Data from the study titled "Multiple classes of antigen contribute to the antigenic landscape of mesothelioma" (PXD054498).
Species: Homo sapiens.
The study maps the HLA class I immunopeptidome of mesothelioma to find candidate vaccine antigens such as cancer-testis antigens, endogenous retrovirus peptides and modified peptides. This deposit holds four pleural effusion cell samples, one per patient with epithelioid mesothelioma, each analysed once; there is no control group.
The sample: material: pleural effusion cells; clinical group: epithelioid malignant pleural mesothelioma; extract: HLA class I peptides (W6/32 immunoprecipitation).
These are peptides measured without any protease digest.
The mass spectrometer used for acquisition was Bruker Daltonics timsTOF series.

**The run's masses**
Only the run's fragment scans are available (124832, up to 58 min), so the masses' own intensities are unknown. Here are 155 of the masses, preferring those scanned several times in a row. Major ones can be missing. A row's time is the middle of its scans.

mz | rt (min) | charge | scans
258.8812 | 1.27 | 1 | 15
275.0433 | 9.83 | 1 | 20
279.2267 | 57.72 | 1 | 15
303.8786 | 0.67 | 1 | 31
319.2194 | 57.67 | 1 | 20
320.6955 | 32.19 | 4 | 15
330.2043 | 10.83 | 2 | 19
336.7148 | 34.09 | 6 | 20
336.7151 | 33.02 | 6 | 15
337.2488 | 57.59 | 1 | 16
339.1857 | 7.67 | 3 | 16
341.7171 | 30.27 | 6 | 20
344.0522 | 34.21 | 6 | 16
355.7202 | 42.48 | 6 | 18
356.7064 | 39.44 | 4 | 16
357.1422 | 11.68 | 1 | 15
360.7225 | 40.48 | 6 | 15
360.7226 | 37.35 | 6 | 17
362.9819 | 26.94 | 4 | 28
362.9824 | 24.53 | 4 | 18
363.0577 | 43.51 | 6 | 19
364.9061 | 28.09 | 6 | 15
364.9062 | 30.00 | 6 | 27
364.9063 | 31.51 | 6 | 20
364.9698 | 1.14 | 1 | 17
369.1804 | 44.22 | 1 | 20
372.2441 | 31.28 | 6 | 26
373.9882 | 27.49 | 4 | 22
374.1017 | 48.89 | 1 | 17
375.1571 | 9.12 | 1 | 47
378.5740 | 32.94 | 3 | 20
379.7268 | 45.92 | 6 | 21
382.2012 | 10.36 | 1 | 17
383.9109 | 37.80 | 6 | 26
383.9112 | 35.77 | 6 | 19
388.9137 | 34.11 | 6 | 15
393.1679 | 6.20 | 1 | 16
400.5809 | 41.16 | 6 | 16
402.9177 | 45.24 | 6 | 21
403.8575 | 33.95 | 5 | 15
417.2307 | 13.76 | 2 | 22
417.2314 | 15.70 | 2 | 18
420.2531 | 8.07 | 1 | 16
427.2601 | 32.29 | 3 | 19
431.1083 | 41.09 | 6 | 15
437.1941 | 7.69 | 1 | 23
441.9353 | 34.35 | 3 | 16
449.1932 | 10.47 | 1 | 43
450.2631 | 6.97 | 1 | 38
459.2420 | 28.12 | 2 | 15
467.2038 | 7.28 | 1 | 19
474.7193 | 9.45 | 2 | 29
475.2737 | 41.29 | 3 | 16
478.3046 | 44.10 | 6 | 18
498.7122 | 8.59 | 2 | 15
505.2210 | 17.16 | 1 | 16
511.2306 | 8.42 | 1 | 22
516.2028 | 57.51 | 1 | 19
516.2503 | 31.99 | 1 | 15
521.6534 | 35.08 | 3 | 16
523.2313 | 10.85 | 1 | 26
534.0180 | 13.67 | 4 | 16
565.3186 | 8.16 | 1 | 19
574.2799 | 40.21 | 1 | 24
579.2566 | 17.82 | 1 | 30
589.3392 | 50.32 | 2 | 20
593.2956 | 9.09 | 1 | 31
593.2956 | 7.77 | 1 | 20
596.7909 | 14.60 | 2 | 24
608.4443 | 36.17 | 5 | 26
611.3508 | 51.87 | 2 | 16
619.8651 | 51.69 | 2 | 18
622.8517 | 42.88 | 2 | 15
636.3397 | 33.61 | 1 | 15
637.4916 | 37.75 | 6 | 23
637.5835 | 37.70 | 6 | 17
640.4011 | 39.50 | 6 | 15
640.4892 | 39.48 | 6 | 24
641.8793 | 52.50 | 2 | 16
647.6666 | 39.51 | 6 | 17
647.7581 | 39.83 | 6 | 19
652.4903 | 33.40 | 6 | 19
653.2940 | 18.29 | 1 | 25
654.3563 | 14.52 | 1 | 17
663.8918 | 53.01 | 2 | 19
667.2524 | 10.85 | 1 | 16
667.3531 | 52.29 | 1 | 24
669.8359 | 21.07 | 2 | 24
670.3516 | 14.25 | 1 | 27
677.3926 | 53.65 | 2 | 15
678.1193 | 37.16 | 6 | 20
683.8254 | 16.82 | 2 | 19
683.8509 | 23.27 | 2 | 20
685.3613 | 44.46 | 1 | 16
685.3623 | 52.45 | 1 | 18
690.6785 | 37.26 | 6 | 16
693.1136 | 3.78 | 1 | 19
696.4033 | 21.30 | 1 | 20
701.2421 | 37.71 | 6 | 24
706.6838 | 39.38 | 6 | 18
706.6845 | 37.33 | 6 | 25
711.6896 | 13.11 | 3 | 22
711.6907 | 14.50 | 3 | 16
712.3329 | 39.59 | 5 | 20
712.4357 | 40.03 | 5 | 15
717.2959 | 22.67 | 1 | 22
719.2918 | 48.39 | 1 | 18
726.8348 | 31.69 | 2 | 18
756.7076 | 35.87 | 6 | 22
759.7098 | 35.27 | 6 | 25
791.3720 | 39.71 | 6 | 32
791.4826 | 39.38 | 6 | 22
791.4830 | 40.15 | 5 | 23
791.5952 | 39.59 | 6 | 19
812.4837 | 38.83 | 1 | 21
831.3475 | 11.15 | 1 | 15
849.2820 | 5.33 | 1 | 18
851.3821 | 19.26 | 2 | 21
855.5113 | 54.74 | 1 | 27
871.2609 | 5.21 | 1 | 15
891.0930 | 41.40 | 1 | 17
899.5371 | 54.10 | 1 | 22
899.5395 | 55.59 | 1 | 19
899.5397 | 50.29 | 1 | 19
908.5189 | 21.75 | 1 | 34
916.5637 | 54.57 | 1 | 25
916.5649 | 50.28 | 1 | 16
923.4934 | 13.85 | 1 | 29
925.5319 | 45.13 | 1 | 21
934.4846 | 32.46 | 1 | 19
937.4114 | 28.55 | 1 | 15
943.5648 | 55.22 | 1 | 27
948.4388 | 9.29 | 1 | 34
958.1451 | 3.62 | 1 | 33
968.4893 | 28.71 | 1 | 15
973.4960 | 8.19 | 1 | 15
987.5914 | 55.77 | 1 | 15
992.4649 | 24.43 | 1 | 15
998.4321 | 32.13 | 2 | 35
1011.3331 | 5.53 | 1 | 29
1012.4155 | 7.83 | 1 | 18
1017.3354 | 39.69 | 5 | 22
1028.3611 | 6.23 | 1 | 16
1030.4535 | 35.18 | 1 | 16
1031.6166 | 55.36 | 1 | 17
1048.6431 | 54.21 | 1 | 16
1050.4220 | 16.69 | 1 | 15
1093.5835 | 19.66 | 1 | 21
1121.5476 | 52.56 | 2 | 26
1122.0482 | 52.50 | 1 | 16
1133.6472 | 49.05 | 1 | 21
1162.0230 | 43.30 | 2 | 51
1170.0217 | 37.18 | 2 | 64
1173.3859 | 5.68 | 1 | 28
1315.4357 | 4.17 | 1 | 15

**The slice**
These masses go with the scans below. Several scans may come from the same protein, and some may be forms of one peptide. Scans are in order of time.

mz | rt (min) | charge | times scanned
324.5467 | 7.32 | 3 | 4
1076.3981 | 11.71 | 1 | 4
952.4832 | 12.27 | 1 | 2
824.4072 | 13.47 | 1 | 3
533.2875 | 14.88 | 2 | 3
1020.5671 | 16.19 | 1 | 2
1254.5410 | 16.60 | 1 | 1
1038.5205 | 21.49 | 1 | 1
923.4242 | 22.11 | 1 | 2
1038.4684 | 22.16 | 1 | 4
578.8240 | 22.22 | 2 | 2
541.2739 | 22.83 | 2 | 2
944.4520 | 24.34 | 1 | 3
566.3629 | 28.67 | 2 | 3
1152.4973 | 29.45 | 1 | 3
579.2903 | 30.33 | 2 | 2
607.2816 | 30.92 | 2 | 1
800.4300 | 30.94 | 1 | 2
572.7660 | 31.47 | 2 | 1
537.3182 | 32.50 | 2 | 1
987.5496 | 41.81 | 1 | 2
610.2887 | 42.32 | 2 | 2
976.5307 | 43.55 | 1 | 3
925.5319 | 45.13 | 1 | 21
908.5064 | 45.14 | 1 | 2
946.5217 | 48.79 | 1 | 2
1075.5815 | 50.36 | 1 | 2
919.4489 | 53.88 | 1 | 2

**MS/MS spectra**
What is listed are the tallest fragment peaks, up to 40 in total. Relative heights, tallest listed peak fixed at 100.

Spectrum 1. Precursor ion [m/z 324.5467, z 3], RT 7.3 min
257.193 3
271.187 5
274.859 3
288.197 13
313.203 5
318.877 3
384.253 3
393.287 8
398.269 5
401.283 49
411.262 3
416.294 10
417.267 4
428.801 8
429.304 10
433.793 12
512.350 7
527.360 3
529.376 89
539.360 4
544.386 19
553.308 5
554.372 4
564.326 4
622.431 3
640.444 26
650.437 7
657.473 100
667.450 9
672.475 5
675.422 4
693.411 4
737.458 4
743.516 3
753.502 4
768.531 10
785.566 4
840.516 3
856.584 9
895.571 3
Identified fragments:
* 288.197 = y2
* 401.283 = y3
* 529.376 = y4
* 657.473 = y5
* 785.566 = y6
* 393.287 = y6²⁺
* 856.584 = y7
* 428.801 = y7²⁺
* 840.516 = b7
* 384.253 = y3-NH3
* 512.350 = y4-NH3
* 640.444 = y5-NH3
* 768.531 = y6-NH3
* 318.877 = precursor-NH3³⁺
* 257.193 = internal-KK
Likeliest peptide: DAKKKLRL
Assignment confidence: 0.99
Other candidates: nothing close
From: GTPase-activating protein and VPS9 domain-containing protein 1 (GAPVD1, Q14C86)

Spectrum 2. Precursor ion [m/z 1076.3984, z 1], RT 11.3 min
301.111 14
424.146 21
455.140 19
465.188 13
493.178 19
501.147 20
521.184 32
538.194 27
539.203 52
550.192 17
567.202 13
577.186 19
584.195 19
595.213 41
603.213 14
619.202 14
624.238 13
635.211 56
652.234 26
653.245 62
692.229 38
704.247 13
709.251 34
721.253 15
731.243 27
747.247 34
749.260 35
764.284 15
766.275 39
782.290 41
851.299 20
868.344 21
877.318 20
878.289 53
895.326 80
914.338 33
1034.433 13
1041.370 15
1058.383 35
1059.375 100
Identified fragments:
* 539.203 = y6
* 653.245 = y7
* 782.290 = y8
* 424.146 = b3
* 538.194 = b4
* 595.213 = b5
* 652.234 = b6
* 709.251 = b7
* 766.275 = b8
* 895.326 = b9
* 521.184 = y6-H2O
* 764.284 = y8-H2O
* 635.211 = b6-NH3
* 692.229 = b7-NH3
* 749.260 = b8-NH3
* 877.318 = b9-H2O
* 878.289 = b9-NH3
* 624.238 = a6
* 1058.383 = precursor-H2O
* 1059.375 = precursor-NH3
* 301.111 = internal-ENG
Likeliest peptide: YMENGGGGEY
Assignment confidence: 0.99
Other candidates: nothing close
From: Complement C1s subcomponent (C1S, P09871)

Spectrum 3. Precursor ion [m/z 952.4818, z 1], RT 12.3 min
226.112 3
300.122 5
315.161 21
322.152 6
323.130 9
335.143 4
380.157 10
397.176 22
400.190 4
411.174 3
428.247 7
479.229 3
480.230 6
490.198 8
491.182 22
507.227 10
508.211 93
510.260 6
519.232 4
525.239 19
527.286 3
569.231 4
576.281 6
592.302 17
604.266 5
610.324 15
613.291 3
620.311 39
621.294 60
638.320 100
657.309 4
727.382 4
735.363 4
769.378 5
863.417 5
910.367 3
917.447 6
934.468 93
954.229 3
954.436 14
Identified fragments:
* 315.161 = y3
* 428.247 = y4
* 727.382 = y7
* 226.112 = b2
* 397.176 = b4
* 525.239 = b5
* 638.320 = b6
* 735.363 = b7
* 863.417 = b8
* 380.157 = b4-NH3
* 507.227 = b5-H2O
* 508.211 = b5-NH3
* 620.311 = b6-H2O
* 621.294 = b6-NH3
* 610.324 = a6
* 934.468 = precursor-H2O
* 300.122 = internal-NGQ
* 510.260 = internal-PNGQI
Likeliest peptide: QPNGQIPQA
Assignment confidence: 0.99
Other candidates: nothing close
From: Amyloid beta A4 precursor protein-binding family B member 1-interacting protein (APBB1IP, Q7Z5R6)

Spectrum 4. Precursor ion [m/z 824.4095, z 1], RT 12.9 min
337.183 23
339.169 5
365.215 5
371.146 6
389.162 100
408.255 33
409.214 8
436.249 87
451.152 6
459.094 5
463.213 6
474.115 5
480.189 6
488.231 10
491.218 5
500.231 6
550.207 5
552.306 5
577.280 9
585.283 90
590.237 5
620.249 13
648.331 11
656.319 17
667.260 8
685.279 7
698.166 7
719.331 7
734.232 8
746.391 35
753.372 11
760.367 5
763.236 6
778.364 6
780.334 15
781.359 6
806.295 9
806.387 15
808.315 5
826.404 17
Identified fragments:
* 389.162 = y4
* 488.231 = y5
* 585.283 = y6
* 656.319 = y7
* 753.372 = y8
* 337.183 = b4
* 436.249 = b5
* 648.331 = b7
* 408.255 = a5
* 365.215 = internal-PAPV
Likeliest peptide: APAPVPDSA
Assignment confidence: 0.99
Other candidates: nothing close
From: Amyloid beta A4 precursor protein-binding family B member 1-interacting protein (APBB1IP, Q7Z5R6)

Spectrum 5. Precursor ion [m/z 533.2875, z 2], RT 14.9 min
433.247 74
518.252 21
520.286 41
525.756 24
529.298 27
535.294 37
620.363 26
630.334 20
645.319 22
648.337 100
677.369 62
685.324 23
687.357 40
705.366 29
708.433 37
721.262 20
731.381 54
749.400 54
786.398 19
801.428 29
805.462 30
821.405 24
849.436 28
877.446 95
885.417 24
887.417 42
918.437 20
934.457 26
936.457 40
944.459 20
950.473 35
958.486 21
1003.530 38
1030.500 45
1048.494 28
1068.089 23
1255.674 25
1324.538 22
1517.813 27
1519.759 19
Identified fragments:
* 433.247 = b3
* 520.286 = b4
* 648.337 = b5
* 749.400 = b6
* 877.446 = b7
* 934.457 = b8
* 630.334 = b5-H2O
* 731.381 = b6-H2O
Likeliest peptide: RYISQTQGL
Assignment confidence: 0.95
Other candidates: nothing close
From: Homeodomain-interacting protein kinase 1 (HIPK1, Q86Z02) (or a close relative)

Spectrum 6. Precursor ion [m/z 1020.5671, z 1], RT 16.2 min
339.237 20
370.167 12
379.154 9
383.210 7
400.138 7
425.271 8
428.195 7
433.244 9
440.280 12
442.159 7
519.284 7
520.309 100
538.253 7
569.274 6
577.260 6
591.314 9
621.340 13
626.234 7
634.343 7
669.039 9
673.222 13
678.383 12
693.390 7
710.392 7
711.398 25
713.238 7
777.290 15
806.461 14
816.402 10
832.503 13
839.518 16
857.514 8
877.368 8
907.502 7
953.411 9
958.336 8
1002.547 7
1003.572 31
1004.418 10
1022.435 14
Identified fragments:
* 520.309 = y4
* 621.340 = y5
* 678.383 = y6
* 806.461 = y7
* 907.502 = y8
* 711.398 = b7
* 839.518 = b8
* 693.390 = b7-H2O
* 1002.547 = precursor-H2O
* 1003.572 = precursor-NH3
* 339.237 = internal-PLK
Likeliest peptide: ITQGTPLKY
Assignment confidence: 0.99
Other candidates: nothing close
From: Nuclear receptor corepressor 2 (NCOR2, Q9Y618)

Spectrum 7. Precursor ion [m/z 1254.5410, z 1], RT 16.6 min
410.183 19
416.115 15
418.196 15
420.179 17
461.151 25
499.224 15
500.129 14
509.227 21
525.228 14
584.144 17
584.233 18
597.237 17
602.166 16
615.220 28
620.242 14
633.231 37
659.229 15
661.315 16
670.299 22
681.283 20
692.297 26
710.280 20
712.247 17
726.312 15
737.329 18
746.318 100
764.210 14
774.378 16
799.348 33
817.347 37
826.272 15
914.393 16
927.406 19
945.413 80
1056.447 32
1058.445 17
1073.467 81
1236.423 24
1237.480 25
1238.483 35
Identified fragments:
* 509.227 = y4
* 737.329 = y6
* 633.231 = b6
* 746.318 = b7
* 817.347 = b8
* 945.413 = b9
* 1073.467 = b10
* 420.179 = y3-H2O
* 615.220 = b6-H2O
* 799.348 = b8-H2O
* 927.406 = b9-H2O
* 1056.447 = b10-NH3
* 1237.480 = precursor-NH3
* 461.151 = internal-EESD
* 1238.483 = precursor-NH3 isotope
Likeliest peptide: ATEESDLAQQY
Assignment confidence: 0.99
Other candidates: nothing close
From: Protein disulfide-isomerase (P4HB, P07237)

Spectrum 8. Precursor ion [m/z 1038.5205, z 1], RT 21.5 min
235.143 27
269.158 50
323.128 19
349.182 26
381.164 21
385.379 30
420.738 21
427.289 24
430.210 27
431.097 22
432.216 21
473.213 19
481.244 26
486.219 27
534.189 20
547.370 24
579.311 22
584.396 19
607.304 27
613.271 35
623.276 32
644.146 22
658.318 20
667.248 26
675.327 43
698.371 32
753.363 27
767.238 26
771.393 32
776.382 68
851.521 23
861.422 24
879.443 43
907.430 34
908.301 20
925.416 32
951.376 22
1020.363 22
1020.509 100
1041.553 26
Identified fragments:
* 269.158 = y2
* 432.216 = y3
* 675.327 = y6
* 776.382 = y7
* 607.304 = b6
* 907.430 = b8
* 235.143 = a2
* 579.311 = a6
* 1020.509 = precursor-H2O
Likeliest peptide: VYTSGVYHI
Assignment confidence: 0.98
Other candidates: nothing close
From: Tensin-2 (TNS2, Q63HR2)

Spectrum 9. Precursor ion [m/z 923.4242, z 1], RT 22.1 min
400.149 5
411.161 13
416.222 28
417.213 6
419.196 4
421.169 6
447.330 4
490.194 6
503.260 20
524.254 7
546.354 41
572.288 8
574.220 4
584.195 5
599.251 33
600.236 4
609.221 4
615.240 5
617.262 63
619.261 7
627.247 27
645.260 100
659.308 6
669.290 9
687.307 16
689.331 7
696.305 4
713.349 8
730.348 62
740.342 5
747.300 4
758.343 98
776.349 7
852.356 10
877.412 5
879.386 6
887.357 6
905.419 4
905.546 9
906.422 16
Identified fragments:
* 416.222 = y3
* 503.260 = y4
* 689.331 = y6
* 421.169 = b4
* 645.260 = b6
* 758.343 = b7
* 490.194 = b5-H2O
* 627.247 = b6-H2O
* 740.342 = b7-H2O
* 617.262 = a6
* 730.348 = a7
* 905.419 = precursor-H2O
* 411.161 = internal-GESH
Likeliest peptide: AYGESHLF
Assignment confidence: 0.99
Other candidates: nothing close
From: Collagen alpha-1(VI) chain (COL6A1, P12109)

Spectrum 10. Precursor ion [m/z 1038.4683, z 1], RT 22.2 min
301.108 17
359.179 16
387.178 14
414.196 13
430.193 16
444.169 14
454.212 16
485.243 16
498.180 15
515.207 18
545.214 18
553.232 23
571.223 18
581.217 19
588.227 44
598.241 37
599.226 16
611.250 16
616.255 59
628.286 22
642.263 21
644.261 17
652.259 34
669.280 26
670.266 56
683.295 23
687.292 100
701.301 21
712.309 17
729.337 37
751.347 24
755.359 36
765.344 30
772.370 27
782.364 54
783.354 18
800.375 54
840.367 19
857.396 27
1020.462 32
Identified fragments:
* 616.255 = b6
* 687.292 = b7
* 800.375 = b8
* 857.396 = b9
* 598.241 = b6-H2O
* 599.226 = b6-NH3
* 669.280 = b7-H2O
* 670.266 = b7-NH3
* 782.364 = b8-H2O
* 783.354 = b8-NH3
* 840.367 = b9-NH3
* 772.370 = a8
* 1020.462 = precursor-H2O
* 301.108 = internal-NDA
* 414.196 = internal-NDAL
* 430.193 = internal-TDVN
* 444.169 = internal-DVND
Likeliest peptide: ATDVNDALGY
Assignment confidence: 0.99
Other candidates: nothing close
From: Collagen alpha-1(VI) chain (COL6A1, P12109)

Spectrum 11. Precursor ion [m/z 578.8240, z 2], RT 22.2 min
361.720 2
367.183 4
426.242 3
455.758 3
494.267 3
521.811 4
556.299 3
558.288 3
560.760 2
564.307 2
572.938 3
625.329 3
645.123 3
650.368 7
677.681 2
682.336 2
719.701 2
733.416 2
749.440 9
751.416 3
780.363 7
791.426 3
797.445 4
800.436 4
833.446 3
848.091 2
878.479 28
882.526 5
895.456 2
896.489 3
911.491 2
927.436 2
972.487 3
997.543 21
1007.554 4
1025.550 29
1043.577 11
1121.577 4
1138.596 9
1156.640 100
Identified fragments:
* 800.436 = y6
* 650.368 = b5
* 749.440 = b6
* 878.479 = b7
* 1025.550 = b8
* 455.758 = y7-H2O²⁺
* 997.543 = a8
* 1156.640 = precursor
Likeliest peptide: DLKRHVEFL
Assignment confidence: 0.99
Other candidates: nothing close
From: Nuclear receptor-binding factor 2 (NRBF2, Q96F24)

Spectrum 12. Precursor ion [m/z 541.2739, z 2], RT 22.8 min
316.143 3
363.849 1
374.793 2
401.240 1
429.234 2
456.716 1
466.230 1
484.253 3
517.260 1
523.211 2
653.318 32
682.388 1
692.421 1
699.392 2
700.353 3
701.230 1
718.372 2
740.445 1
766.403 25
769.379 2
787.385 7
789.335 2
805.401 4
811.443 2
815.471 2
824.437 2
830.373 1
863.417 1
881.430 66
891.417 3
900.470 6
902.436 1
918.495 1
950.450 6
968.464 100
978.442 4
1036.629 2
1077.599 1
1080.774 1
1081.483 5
Identified fragments:
* 653.318 = y5
* 766.403 = y6
* 881.430 = y7
* 968.464 = y8
* 316.143 = b3
* 429.234 = b4
* 900.470 = b8
* 523.211 = y4-NH3
* 863.417 = y7-H2O
* 950.450 = y8-H2O
* 401.240 = a4
Likeliest peptide: ISDLIRDSY
Assignment confidence: 0.85
Other candidates: LSDIDSRYI [0.05]
The evidence is split between these peptides.
From: TBC1 domain family member 8 (TBC1D8, O95759)

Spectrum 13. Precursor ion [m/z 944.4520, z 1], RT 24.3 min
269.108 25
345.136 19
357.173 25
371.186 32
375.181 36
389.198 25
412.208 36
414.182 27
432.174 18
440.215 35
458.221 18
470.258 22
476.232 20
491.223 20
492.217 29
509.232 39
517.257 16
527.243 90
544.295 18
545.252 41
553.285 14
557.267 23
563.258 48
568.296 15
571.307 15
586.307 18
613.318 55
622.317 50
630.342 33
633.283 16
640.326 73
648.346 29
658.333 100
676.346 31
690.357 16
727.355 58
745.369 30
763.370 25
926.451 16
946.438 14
Identified fragments:
* 269.108 = y2
* 389.198 = b4
* 476.232 = b5
* 563.258 = b6
* 676.346 = b7
* 763.370 = b8
* 371.186 = b4-H2O
* 458.221 = b5-H2O
* 545.252 = b6-H2O
* 658.333 = b7-H2O
* 745.369 = b8-H2O
* 648.346 = a7
* 926.451 = precursor-H2O
* 375.181 = internal-SISS
Likeliest peptide: STSISSLSY
Assignment confidence: 0.99
Other candidates: nothing close
From: PHD finger protein 11 (PHF11, Q9UIL8)

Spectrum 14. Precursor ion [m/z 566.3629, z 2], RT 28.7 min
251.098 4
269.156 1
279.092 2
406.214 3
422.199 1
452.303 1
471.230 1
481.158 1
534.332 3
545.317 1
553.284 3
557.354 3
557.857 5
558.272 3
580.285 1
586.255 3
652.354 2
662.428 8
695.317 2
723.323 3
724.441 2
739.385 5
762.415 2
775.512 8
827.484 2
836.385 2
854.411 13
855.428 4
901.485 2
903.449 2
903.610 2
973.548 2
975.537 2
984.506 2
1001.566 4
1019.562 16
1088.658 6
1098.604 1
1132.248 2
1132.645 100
Identified fragments:
* 534.332 = y4
* 662.428 = y5
* 775.512 = y6
* 903.610 = y7
* 452.303 = y7²⁺
* 827.484 = b7-NH3
* 557.354 = precursor-H2O²⁺
* 557.857 = precursor-NH3²⁺
Likeliest peptide: EVKIKVFRL
Assignment confidence: 0.90
Other candidates: nothing close
From: Inactive ubiquitin thioesterase OTULINL (OTULINL, Q9NUU6)
Likely also present: DYDSVFHHL (2+, m/z 566.75): y2 269.156, b2 279.092, y3 406.214, b4 481.158, y4 553.284, y5 652.354, y6 739.385, y7 854.411

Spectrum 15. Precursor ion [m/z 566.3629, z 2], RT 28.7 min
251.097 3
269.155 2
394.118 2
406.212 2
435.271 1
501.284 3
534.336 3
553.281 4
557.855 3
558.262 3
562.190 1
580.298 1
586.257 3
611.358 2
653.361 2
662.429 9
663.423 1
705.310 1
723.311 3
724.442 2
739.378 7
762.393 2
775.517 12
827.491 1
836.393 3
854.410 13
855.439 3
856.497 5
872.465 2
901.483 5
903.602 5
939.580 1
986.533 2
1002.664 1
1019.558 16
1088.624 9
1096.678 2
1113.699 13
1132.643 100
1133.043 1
The same precursor as scan 14 and at about the same time. Shared peaks include that scan's y4, y5, y6 and y7.
Identified fragments:
* 435.271 = y3
* 534.336 = y4
* 662.429 = y5
* 775.517 = y6
* 903.602 = y7
* 1002.664 = y8
* 827.491 = b7-NH3
* 557.855 = precursor-NH3²⁺
* 663.423 = y5 isotope
Likeliest peptide: EVKIKVFRL
Assignment confidence: 0.90
Other candidates: nothing close
From: Inactive ubiquitin thioesterase OTULINL (OTULINL, Q9NUU6)
Likely also present: DYDSVFHHL (2+, m/z 566.75): y2 269.155, b3 394.118, y3 406.212, y4 553.281, y6 739.378, y7 854.410

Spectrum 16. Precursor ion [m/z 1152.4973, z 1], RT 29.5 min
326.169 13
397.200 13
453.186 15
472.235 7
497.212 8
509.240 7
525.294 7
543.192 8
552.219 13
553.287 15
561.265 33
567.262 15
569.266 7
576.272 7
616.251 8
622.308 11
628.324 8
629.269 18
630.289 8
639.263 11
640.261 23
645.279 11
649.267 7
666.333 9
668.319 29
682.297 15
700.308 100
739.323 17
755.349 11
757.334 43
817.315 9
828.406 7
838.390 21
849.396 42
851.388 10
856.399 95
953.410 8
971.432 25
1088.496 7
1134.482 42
Identified fragments:
* 453.186 = y4
* 639.263 = y6
* 849.396 = y8
* 629.269 = b6
* 700.308 = b7
* 757.334 = b8
* 856.399 = b9
* 971.432 = b10
* 682.297 = b7-H2O
* 739.323 = b8-H2O
* 838.390 = b9-H2O
* 953.410 = b10-H2O
* 828.406 = a9
* 1134.482 = precursor-H2O
* 326.169 = internal-DPL
* 397.200 = internal-PLDA
* 553.287 = internal-PLDAGV
Likeliest peptide: STDPLDAGVDY
Assignment confidence: 0.99
Other candidates: nothing close
From: Serine/threonine-protein phosphatase 6 regulatory ankyrin repeat subunit C (ANKRD52, Q8NB46)

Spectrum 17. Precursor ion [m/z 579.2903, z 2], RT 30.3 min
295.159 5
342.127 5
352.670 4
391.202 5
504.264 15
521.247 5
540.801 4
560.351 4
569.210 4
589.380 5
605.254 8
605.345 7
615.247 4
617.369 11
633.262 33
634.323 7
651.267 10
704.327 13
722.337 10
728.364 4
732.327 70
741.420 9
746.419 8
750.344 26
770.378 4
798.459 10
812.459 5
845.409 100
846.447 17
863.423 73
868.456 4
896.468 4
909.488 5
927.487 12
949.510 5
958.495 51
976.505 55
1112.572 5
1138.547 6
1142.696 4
Identified fragments:
* 295.159 = y2
* 741.420 = y6
* 798.459 = y7
* 927.487 = y8
* 651.267 = b6
* 750.344 = b7
* 863.423 = b8
* 976.505 = b9
* 909.488 = y8-H2O
* 342.127 = b3-H2O
* 633.262 = b6-H2O
* 732.327 = b7-H2O
* 845.409 = b8-H2O
* 958.495 = b9-H2O
* 722.337 = a7
* 391.202 = internal-GPHV
* 560.351 = internal-PHVLL
Likeliest peptide: ETEGPHVLLY
Assignment confidence: 0.99
Other candidates: nothing close
From: Complement C4-A (C4A, P0C0L4) (or a close relative)

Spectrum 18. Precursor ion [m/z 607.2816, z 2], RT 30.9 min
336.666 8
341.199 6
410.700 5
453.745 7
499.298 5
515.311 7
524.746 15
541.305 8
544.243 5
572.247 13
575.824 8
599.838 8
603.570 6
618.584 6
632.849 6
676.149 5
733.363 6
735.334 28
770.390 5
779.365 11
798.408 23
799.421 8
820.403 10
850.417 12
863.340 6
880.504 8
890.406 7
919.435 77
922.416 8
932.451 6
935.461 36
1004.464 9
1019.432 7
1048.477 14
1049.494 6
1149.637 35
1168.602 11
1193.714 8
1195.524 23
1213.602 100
Identified fragments:
* 798.408 = y6
* 935.461 = y7
* 572.247 = b4
* 735.334 = b5
* 919.435 = b7
* 1048.477 = b8
* 524.746 = b8²⁺
* 799.421 = y6 isotope
* 1049.494 = b8 isotope
Likeliest peptide: DYHRYLAEF
Assignment confidence: 0.99
Other candidates: nothing close
From: 14-3-3 protein epsilon (YWHAE, P62258)

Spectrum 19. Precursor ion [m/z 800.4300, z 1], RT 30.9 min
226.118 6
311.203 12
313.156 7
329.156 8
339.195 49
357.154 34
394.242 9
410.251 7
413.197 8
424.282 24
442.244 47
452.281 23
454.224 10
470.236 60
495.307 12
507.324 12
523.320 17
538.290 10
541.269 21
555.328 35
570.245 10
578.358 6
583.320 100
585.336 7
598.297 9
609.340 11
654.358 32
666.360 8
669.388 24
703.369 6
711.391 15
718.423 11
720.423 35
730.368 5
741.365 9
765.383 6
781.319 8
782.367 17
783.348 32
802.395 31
Identified fragments:
* 669.388 = y8
* 357.154 = b4
* 470.236 = b5
* 583.320 = b6
* 654.358 = b7
* 711.391 = b8
* 329.156 = a4
* 442.244 = a5
* 555.328 = a6
* 226.118 = internal-PAG
* 339.195 = internal-PAGL
* 452.281 = internal-PAGLI
* 523.320 = internal-PAGLIA
Likeliest peptide: MPAGLIAGA
Assignment confidence: 0.60
Other candidates: PIQMLAQ [0.30]; MQPLIAQ [0.10]
The evidence is split between these peptides.
From: Transmembrane protein 14C (TMEM14C, Q9P0S9), if the peptide is right

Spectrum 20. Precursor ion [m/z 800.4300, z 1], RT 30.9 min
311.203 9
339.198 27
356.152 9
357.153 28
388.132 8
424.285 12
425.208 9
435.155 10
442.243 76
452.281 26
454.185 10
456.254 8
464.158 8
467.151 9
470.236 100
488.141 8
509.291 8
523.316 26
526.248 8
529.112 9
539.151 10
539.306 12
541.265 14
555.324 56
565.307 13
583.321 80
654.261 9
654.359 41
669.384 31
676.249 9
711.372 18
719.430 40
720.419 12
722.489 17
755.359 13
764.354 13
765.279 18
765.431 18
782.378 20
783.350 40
Identified fragments:
* 669.384 = y8
* 357.153 = b4
* 470.236 = b5
* 583.321 = b6
* 654.359 = b7
* 711.372 = b8
* 565.307 = b6-H2O
* 442.243 = a5
* 555.324 = a6
* 339.198 = internal-PAGL
* 452.281 = internal-PAGLI
* 523.316 = internal-PAGLIA
Likeliest peptide: MPAGLIAGA
Assignment confidence: 0.95
Other candidates: MQPLIAQ [0.05]
The evidence is split between these peptides.
From: Transmembrane protein 14C (TMEM14C, Q9P0S9)

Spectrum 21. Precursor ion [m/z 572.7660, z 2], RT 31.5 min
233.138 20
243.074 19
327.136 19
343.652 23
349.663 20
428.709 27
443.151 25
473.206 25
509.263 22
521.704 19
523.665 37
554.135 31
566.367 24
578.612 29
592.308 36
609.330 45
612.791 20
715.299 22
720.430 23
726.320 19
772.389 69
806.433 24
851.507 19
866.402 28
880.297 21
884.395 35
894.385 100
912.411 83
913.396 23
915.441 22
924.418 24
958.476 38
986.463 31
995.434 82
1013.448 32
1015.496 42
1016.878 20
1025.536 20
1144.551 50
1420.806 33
Identified fragments:
* 609.330 = y5
* 772.389 = y6
* 958.476 = y7
* 1015.496 = y8
* 912.411 = b7
* 1013.448 = b8
* 592.308 = y5-NH3
* 894.385 = b7-H2O
* 995.434 = b8-H2O
* 884.395 = a7
* 1144.551 = precursor
Likeliest peptide: EGWYRGYTL
Assignment confidence: 0.98
Other candidates: nothing close
From: Dedicator of cytokinesis protein 1 (DOCK1, Q14185) (or a close relative)

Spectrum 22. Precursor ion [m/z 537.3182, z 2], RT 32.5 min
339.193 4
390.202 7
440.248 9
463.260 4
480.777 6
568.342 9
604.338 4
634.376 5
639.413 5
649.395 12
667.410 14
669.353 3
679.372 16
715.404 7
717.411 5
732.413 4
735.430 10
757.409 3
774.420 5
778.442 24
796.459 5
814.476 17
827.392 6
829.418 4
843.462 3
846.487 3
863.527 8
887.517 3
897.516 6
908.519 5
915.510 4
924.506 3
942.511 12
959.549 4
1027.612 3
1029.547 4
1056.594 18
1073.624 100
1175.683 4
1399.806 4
Identified fragments:
* 634.376 = y5
* 735.430 = y6
* 863.527 = y7
* 339.193 = b3
* 440.248 = b4
* 568.342 = b5
* 667.410 = b6
* 814.476 = b7
* 942.511 = b8
* 390.202 = y3-NH3
* 717.411 = y6-H2O
* 846.487 = y7-NH3
* 649.395 = b6-H2O
* 796.459 = b7-H2O
* 924.506 = b8-H2O
* 463.260 = b8-NH3²⁺
* 639.413 = a6
* 1073.624 = precursor
Likeliest peptide: (pyro)-QVKTKVFQL
Assignment confidence: 0.99
Other candidates: nothing close
From: Alpha-2-macroglobulin (A2M, P01023)

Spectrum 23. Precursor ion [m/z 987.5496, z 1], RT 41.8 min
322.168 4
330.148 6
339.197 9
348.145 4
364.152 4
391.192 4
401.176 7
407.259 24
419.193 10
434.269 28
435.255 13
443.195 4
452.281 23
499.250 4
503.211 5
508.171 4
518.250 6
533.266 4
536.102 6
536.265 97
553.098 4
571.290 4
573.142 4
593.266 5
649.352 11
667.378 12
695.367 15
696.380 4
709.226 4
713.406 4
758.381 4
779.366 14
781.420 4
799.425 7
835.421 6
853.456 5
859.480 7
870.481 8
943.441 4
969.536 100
Identified fragments:
* 536.265 = y5
* 649.352 = y6
* 859.480 = y8
* 339.197 = b3
* 452.281 = b4
* 799.425 = b7
* 518.250 = y5-H2O
* 434.269 = b4-H2O
* 435.255 = b4-NH3
* 695.367 = b6-NH3
* 781.420 = b7-H2O
* 969.536 = precursor-H2O
* 348.145 = internal-PYS
* 419.193 = internal-PYSA
* 696.380 = b6-NH3 isotope
Likeliest peptide: QPLLPYSAV
Assignment confidence: 0.99
Other candidates: nothing close
From: Coiled-coil domain-containing protein 71 (CCDC71, Q8IV32)

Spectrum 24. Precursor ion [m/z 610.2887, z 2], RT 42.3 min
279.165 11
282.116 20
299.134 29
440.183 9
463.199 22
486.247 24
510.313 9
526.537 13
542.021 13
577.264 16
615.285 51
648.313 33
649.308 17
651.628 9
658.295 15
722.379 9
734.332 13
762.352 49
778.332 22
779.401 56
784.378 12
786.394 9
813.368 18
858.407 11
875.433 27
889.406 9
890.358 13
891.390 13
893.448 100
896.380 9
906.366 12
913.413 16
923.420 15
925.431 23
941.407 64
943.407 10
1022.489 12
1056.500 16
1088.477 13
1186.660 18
Identified fragments:
* 279.165 = y2
* 722.379 = y5
* 779.401 = y6
* 893.448 = y7
* 1056.500 = y8
* 941.407 = b7
* 1088.477 = b8
* 875.433 = y7-H2O
* 299.134 = a2
* 913.413 = a7
* 463.199 = internal-WEF
* 486.247 = internal-NGKW
Likeliest peptide: YYNGKWEFL
Assignment confidence: 0.99
Other candidates: nothing close
From: ADP-ribosylhydrolase ARH1 (ADPRH, P54922)

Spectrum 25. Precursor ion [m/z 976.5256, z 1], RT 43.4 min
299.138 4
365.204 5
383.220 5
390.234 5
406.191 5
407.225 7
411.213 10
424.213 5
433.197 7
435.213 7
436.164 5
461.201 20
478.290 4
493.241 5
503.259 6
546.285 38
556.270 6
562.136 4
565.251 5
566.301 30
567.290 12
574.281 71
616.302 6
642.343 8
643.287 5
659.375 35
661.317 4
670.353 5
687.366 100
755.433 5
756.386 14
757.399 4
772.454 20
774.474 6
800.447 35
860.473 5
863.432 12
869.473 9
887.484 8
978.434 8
Identified fragments:
* 566.301 = y5
* 863.432 = y8
* 411.213 = b4
* 574.281 = b5
* 687.366 = b6
* 800.447 = b7
* 887.484 = b8
* 556.270 = b5-H2O
* 869.473 = b8-H2O
* 383.220 = a4
* 546.285 = a5
* 659.375 = a6
* 772.454 = a7
* 390.234 = internal-YLL
* 406.191 = internal-EYL
* 461.201 = internal-PAEY
Likeliest peptide: LPAEYLLSA
Assignment confidence: 0.99
Other candidates: nothing close
From: Homeodomain-interacting protein kinase 1 (HIPK1, Q86Z02) (or a close relative)

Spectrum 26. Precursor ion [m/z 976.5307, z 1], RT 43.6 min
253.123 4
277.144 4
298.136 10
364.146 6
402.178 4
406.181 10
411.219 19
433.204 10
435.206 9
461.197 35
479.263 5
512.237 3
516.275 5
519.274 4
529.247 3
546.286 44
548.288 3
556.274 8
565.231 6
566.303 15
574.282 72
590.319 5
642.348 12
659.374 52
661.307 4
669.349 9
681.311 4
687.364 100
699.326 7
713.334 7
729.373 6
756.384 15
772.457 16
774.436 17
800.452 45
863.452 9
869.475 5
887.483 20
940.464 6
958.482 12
Same precursor as scan 25 and at about the same time. Shared peaks include that scan's b4, b5, b6, b7, b8, y5 and y8.
Identified fragments:
* 566.303 = y5
* 863.452 = y8
* 411.219 = b4
* 574.282 = b5
* 687.364 = b6
* 800.452 = b7
* 887.483 = b8
* 548.288 = y5-H2O
* 556.274 = b5-H2O
* 669.349 = b6-H2O
* 869.475 = b8-H2O
* 546.286 = a5
* 659.374 = a6
* 772.457 = a7
* 298.136 = internal-PAE
* 364.146 = internal-AEY
* 461.197 = internal-PAEY
* 519.274 = internal-EYLL
Likeliest peptide: LPAEYLLSA
Assignment confidence: 0.99
Other candidates: nothing close
From: Homeodomain-interacting protein kinase 1 (HIPK1, Q86Z02) (or a close relative)

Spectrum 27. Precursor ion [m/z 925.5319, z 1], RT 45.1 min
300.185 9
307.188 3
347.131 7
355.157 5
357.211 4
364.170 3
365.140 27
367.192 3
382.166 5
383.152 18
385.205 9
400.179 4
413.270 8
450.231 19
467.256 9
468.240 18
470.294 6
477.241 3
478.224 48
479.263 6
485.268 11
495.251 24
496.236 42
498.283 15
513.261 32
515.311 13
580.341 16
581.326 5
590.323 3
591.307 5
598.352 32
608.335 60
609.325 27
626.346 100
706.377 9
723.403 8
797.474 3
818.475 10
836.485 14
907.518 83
Identified fragments:
* 300.185 = y3
* 413.270 = y4
* 797.474 = y8
* 400.179 = b4
* 513.261 = b5
* 626.346 = b6
* 723.403 = b7
* 836.485 = b8
* 382.166 = b4-H2O
* 383.152 = b4-NH3
* 495.251 = b5-H2O
* 496.236 = b5-NH3
* 608.335 = b6-H2O
* 609.325 = b6-NH3
* 706.377 = b7-NH3
* 818.475 = b8-H2O
* 485.268 = a5
* 598.352 = a6
* 907.518 = precursor-H2O
* 385.205 = internal-PSSL
* 498.283 = internal-PSSLL
Likeliest peptide: QPSSLLPLA
Assignment confidence: 0.99
Other candidates: nothing close
From: Cathepsin D (CTSD, P07339)

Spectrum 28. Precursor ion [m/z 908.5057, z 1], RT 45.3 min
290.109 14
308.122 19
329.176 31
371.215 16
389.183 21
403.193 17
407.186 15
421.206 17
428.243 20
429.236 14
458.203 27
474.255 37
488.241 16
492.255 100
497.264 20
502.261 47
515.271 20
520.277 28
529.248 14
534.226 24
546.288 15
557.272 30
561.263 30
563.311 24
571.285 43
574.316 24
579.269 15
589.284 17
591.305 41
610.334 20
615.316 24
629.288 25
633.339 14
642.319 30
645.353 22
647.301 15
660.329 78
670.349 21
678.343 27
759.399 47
Identified fragments:
* 407.186 = b4
* 520.277 = b5
* 591.305 = b6
* 678.343 = b7
* 371.215 = y4-H2O
* 389.183 = b4-H2O
* 502.261 = b5-H2O
* 660.329 = b7-H2O
* 759.399 = b8-H2O
* 563.311 = a6
* 290.109 = internal-YGS-H2O
* 308.122 = internal-YGS
* 421.206 = internal-YGSL
Likeliest peptide: VYGSLASVL
Assignment confidence: 0.98
Other candidates: nothing close
From: Hydroxymethylglutaryl-CoA synthase, cytoplasmic (HMGCS1, Q01581)

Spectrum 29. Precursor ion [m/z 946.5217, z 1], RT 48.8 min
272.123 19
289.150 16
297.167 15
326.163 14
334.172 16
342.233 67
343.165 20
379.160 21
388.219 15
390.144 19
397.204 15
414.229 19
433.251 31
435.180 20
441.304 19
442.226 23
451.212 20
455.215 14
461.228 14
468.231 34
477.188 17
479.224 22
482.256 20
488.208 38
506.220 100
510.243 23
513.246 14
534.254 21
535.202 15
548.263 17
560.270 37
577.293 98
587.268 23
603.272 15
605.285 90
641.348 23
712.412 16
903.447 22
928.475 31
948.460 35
Identified fragments:
* 342.233 = y3
* 441.304 = y4
* 712.412 = y7
* 334.172 = b3
* 506.220 = b5
* 605.285 = b6
* 488.208 = b5-H2O
* 587.268 = b6-H2O
* 577.293 = a6
* 272.123 = internal-VGD
* 435.180 = internal-YVGD
Likeliest peptide: AYVGDVPIL
Assignment confidence: 0.98
Other candidates: nothing close
From: Serine/threonine-protein phosphatase 6 regulatory ankyrin repeat subunit C (ANKRD52, Q8NB46)

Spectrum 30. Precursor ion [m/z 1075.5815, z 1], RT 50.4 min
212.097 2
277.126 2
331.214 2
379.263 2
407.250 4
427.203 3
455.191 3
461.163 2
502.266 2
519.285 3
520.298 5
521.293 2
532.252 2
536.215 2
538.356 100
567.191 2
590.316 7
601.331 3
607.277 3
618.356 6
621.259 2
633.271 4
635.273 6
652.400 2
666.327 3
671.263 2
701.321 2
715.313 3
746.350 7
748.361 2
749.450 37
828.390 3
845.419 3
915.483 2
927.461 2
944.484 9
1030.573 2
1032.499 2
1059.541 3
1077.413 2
Identified fragments:
* 538.356 = y5
* 652.400 = y6
* 749.450 = y7
* 635.273 = b5
* 845.419 = b7
* 944.484 = b8
* 715.313 = b6-NH3
* 828.390 = b7-NH3
* 927.461 = b8-NH3
* 607.277 = a5
* 519.285 = internal-PNPPL
* 618.356 = internal-PNPPLV
Likeliest peptide: YYPNPPLVL
Assignment confidence: 0.99
Other candidates: nothing close
From: 5'-nucleotidase domain-containing protein 1 (NT5DC1, Q5TFE4)

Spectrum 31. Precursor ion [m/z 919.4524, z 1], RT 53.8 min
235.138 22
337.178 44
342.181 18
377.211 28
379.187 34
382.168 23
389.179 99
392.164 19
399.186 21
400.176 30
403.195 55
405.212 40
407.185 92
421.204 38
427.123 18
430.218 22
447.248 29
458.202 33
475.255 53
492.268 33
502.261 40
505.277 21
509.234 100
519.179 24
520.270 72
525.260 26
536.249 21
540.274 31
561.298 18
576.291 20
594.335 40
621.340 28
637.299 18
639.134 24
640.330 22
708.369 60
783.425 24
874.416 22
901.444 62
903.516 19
Identified fragments:
* 400.176 = y3
* 407.185 = b4
* 520.270 = b5
* 389.179 = b4-H2O
* 502.261 = b5-H2O
* 235.138 = a2
* 901.444 = precursor-H2O
* 405.212 = internal-GSIF
* 421.204 = internal-YGSI
Likeliest peptide: VYGSIFSF
Assignment confidence: 0.65
Other candidates: AFSTIFSF [0.25]
The evidence is split between these peptides.
From: Cytochrome P450 2U1 (CYP2U1, Q7Z449), if the peptide is right

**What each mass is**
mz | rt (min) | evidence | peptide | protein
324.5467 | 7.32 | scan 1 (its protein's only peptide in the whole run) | DAKKKLRL | GAPVD1 (rests on one peptide)
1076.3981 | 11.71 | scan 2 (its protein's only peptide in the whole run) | YMENGGGGEY | C1S (rests on one peptide)
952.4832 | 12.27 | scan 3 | QPNGQIPQA | APBB1IP
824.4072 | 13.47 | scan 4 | APAPVPDSA | APBB1IP
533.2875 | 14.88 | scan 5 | RYISQTQGL | HIPK1 (or a close relative)
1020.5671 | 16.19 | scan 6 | ITQGTPLKY | NCOR2
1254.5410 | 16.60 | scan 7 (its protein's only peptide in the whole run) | ATEESDLAQQY | P4HB (rests on one peptide)
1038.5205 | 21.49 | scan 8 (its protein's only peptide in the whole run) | VYTSGVYHI | TNS2 (rests on one peptide)
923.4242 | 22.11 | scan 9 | AYGESHLF | COL6A1
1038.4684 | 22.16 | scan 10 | ATDVNDALGY | COL6A1
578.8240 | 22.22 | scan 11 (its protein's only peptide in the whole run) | DLKRHVEFL | NRBF2 (rests on one peptide)
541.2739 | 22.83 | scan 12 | ISDLIRDSY | TBC1D8
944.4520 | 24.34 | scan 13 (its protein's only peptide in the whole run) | STSISSLSY | PHF11 (rests on one peptide)
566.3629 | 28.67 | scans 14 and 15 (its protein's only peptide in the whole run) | EVKIKVFRL | OTULINL (rests on one peptide)
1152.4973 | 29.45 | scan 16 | STDPLDAGVDY | ANKRD52
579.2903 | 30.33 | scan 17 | ETEGPHVLLY | C4A (or a close relative)
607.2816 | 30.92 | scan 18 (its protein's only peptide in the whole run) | DYHRYLAEF | YWHAE (rests on one peptide)
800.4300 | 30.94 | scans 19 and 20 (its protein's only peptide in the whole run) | MPAGLIAGA | TMEM14C (rests on one peptide)
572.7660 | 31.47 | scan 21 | EGWYRGYTL | DOCK1 (or a close relative)
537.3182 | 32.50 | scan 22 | (pyro)-QVKTKVFQL | A2M
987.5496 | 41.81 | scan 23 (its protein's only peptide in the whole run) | QPLLPYSAV | CCDC71 (rests on one peptide)
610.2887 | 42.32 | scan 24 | YYNGKWEFL | ADPRH
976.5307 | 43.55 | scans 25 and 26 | LPAEYLLSA | HIPK1 (or a close relative)
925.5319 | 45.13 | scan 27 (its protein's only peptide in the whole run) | QPSSLLPLA | CTSD (rests on one peptide)
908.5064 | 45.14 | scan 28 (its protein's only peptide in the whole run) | VYGSLASVL | HMGCS1 (rests on one peptide)
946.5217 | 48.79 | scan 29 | AYVGDVPIL | ANKRD52
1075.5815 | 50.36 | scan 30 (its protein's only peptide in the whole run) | YYPNPPLVL | NT5DC1 (rests on one peptide)
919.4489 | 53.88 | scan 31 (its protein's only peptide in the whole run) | VYGSIFSF (uncertain) | CYP2U1, if the peptide is right (rests on one peptide)

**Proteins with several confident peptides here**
- Scans 3 and 4: 2 peptides of Amyloid beta A4 precursor protein-binding family B member 1-interacting protein (APBB1IP, Q7Z5R6). These scans cover residues 464-472 and 609-617 of its 666 residues.
- Scans 5, 25 and 26: 2 peptides of Homeodomain-interacting protein kinase 1 (HIPK1, Q86Z02). These scans cover residues 402-418 of its 1210 residues. Each could also come from a close relative.
- Scans 9 and 10: 2 peptides of Collagen alpha-1(VI) chain (COL6A1, P12109). These scans cover residues 913-922 and 997-1004 of its 1028 residues.
- Scans 16 and 29: 2 peptides of Serine/threonine-protein phosphatase 6 regulatory ankyrin repeat subunit C (ANKRD52, Q8NB46). These scans cover residues 49-57 and 779-789 of its 1076 residues.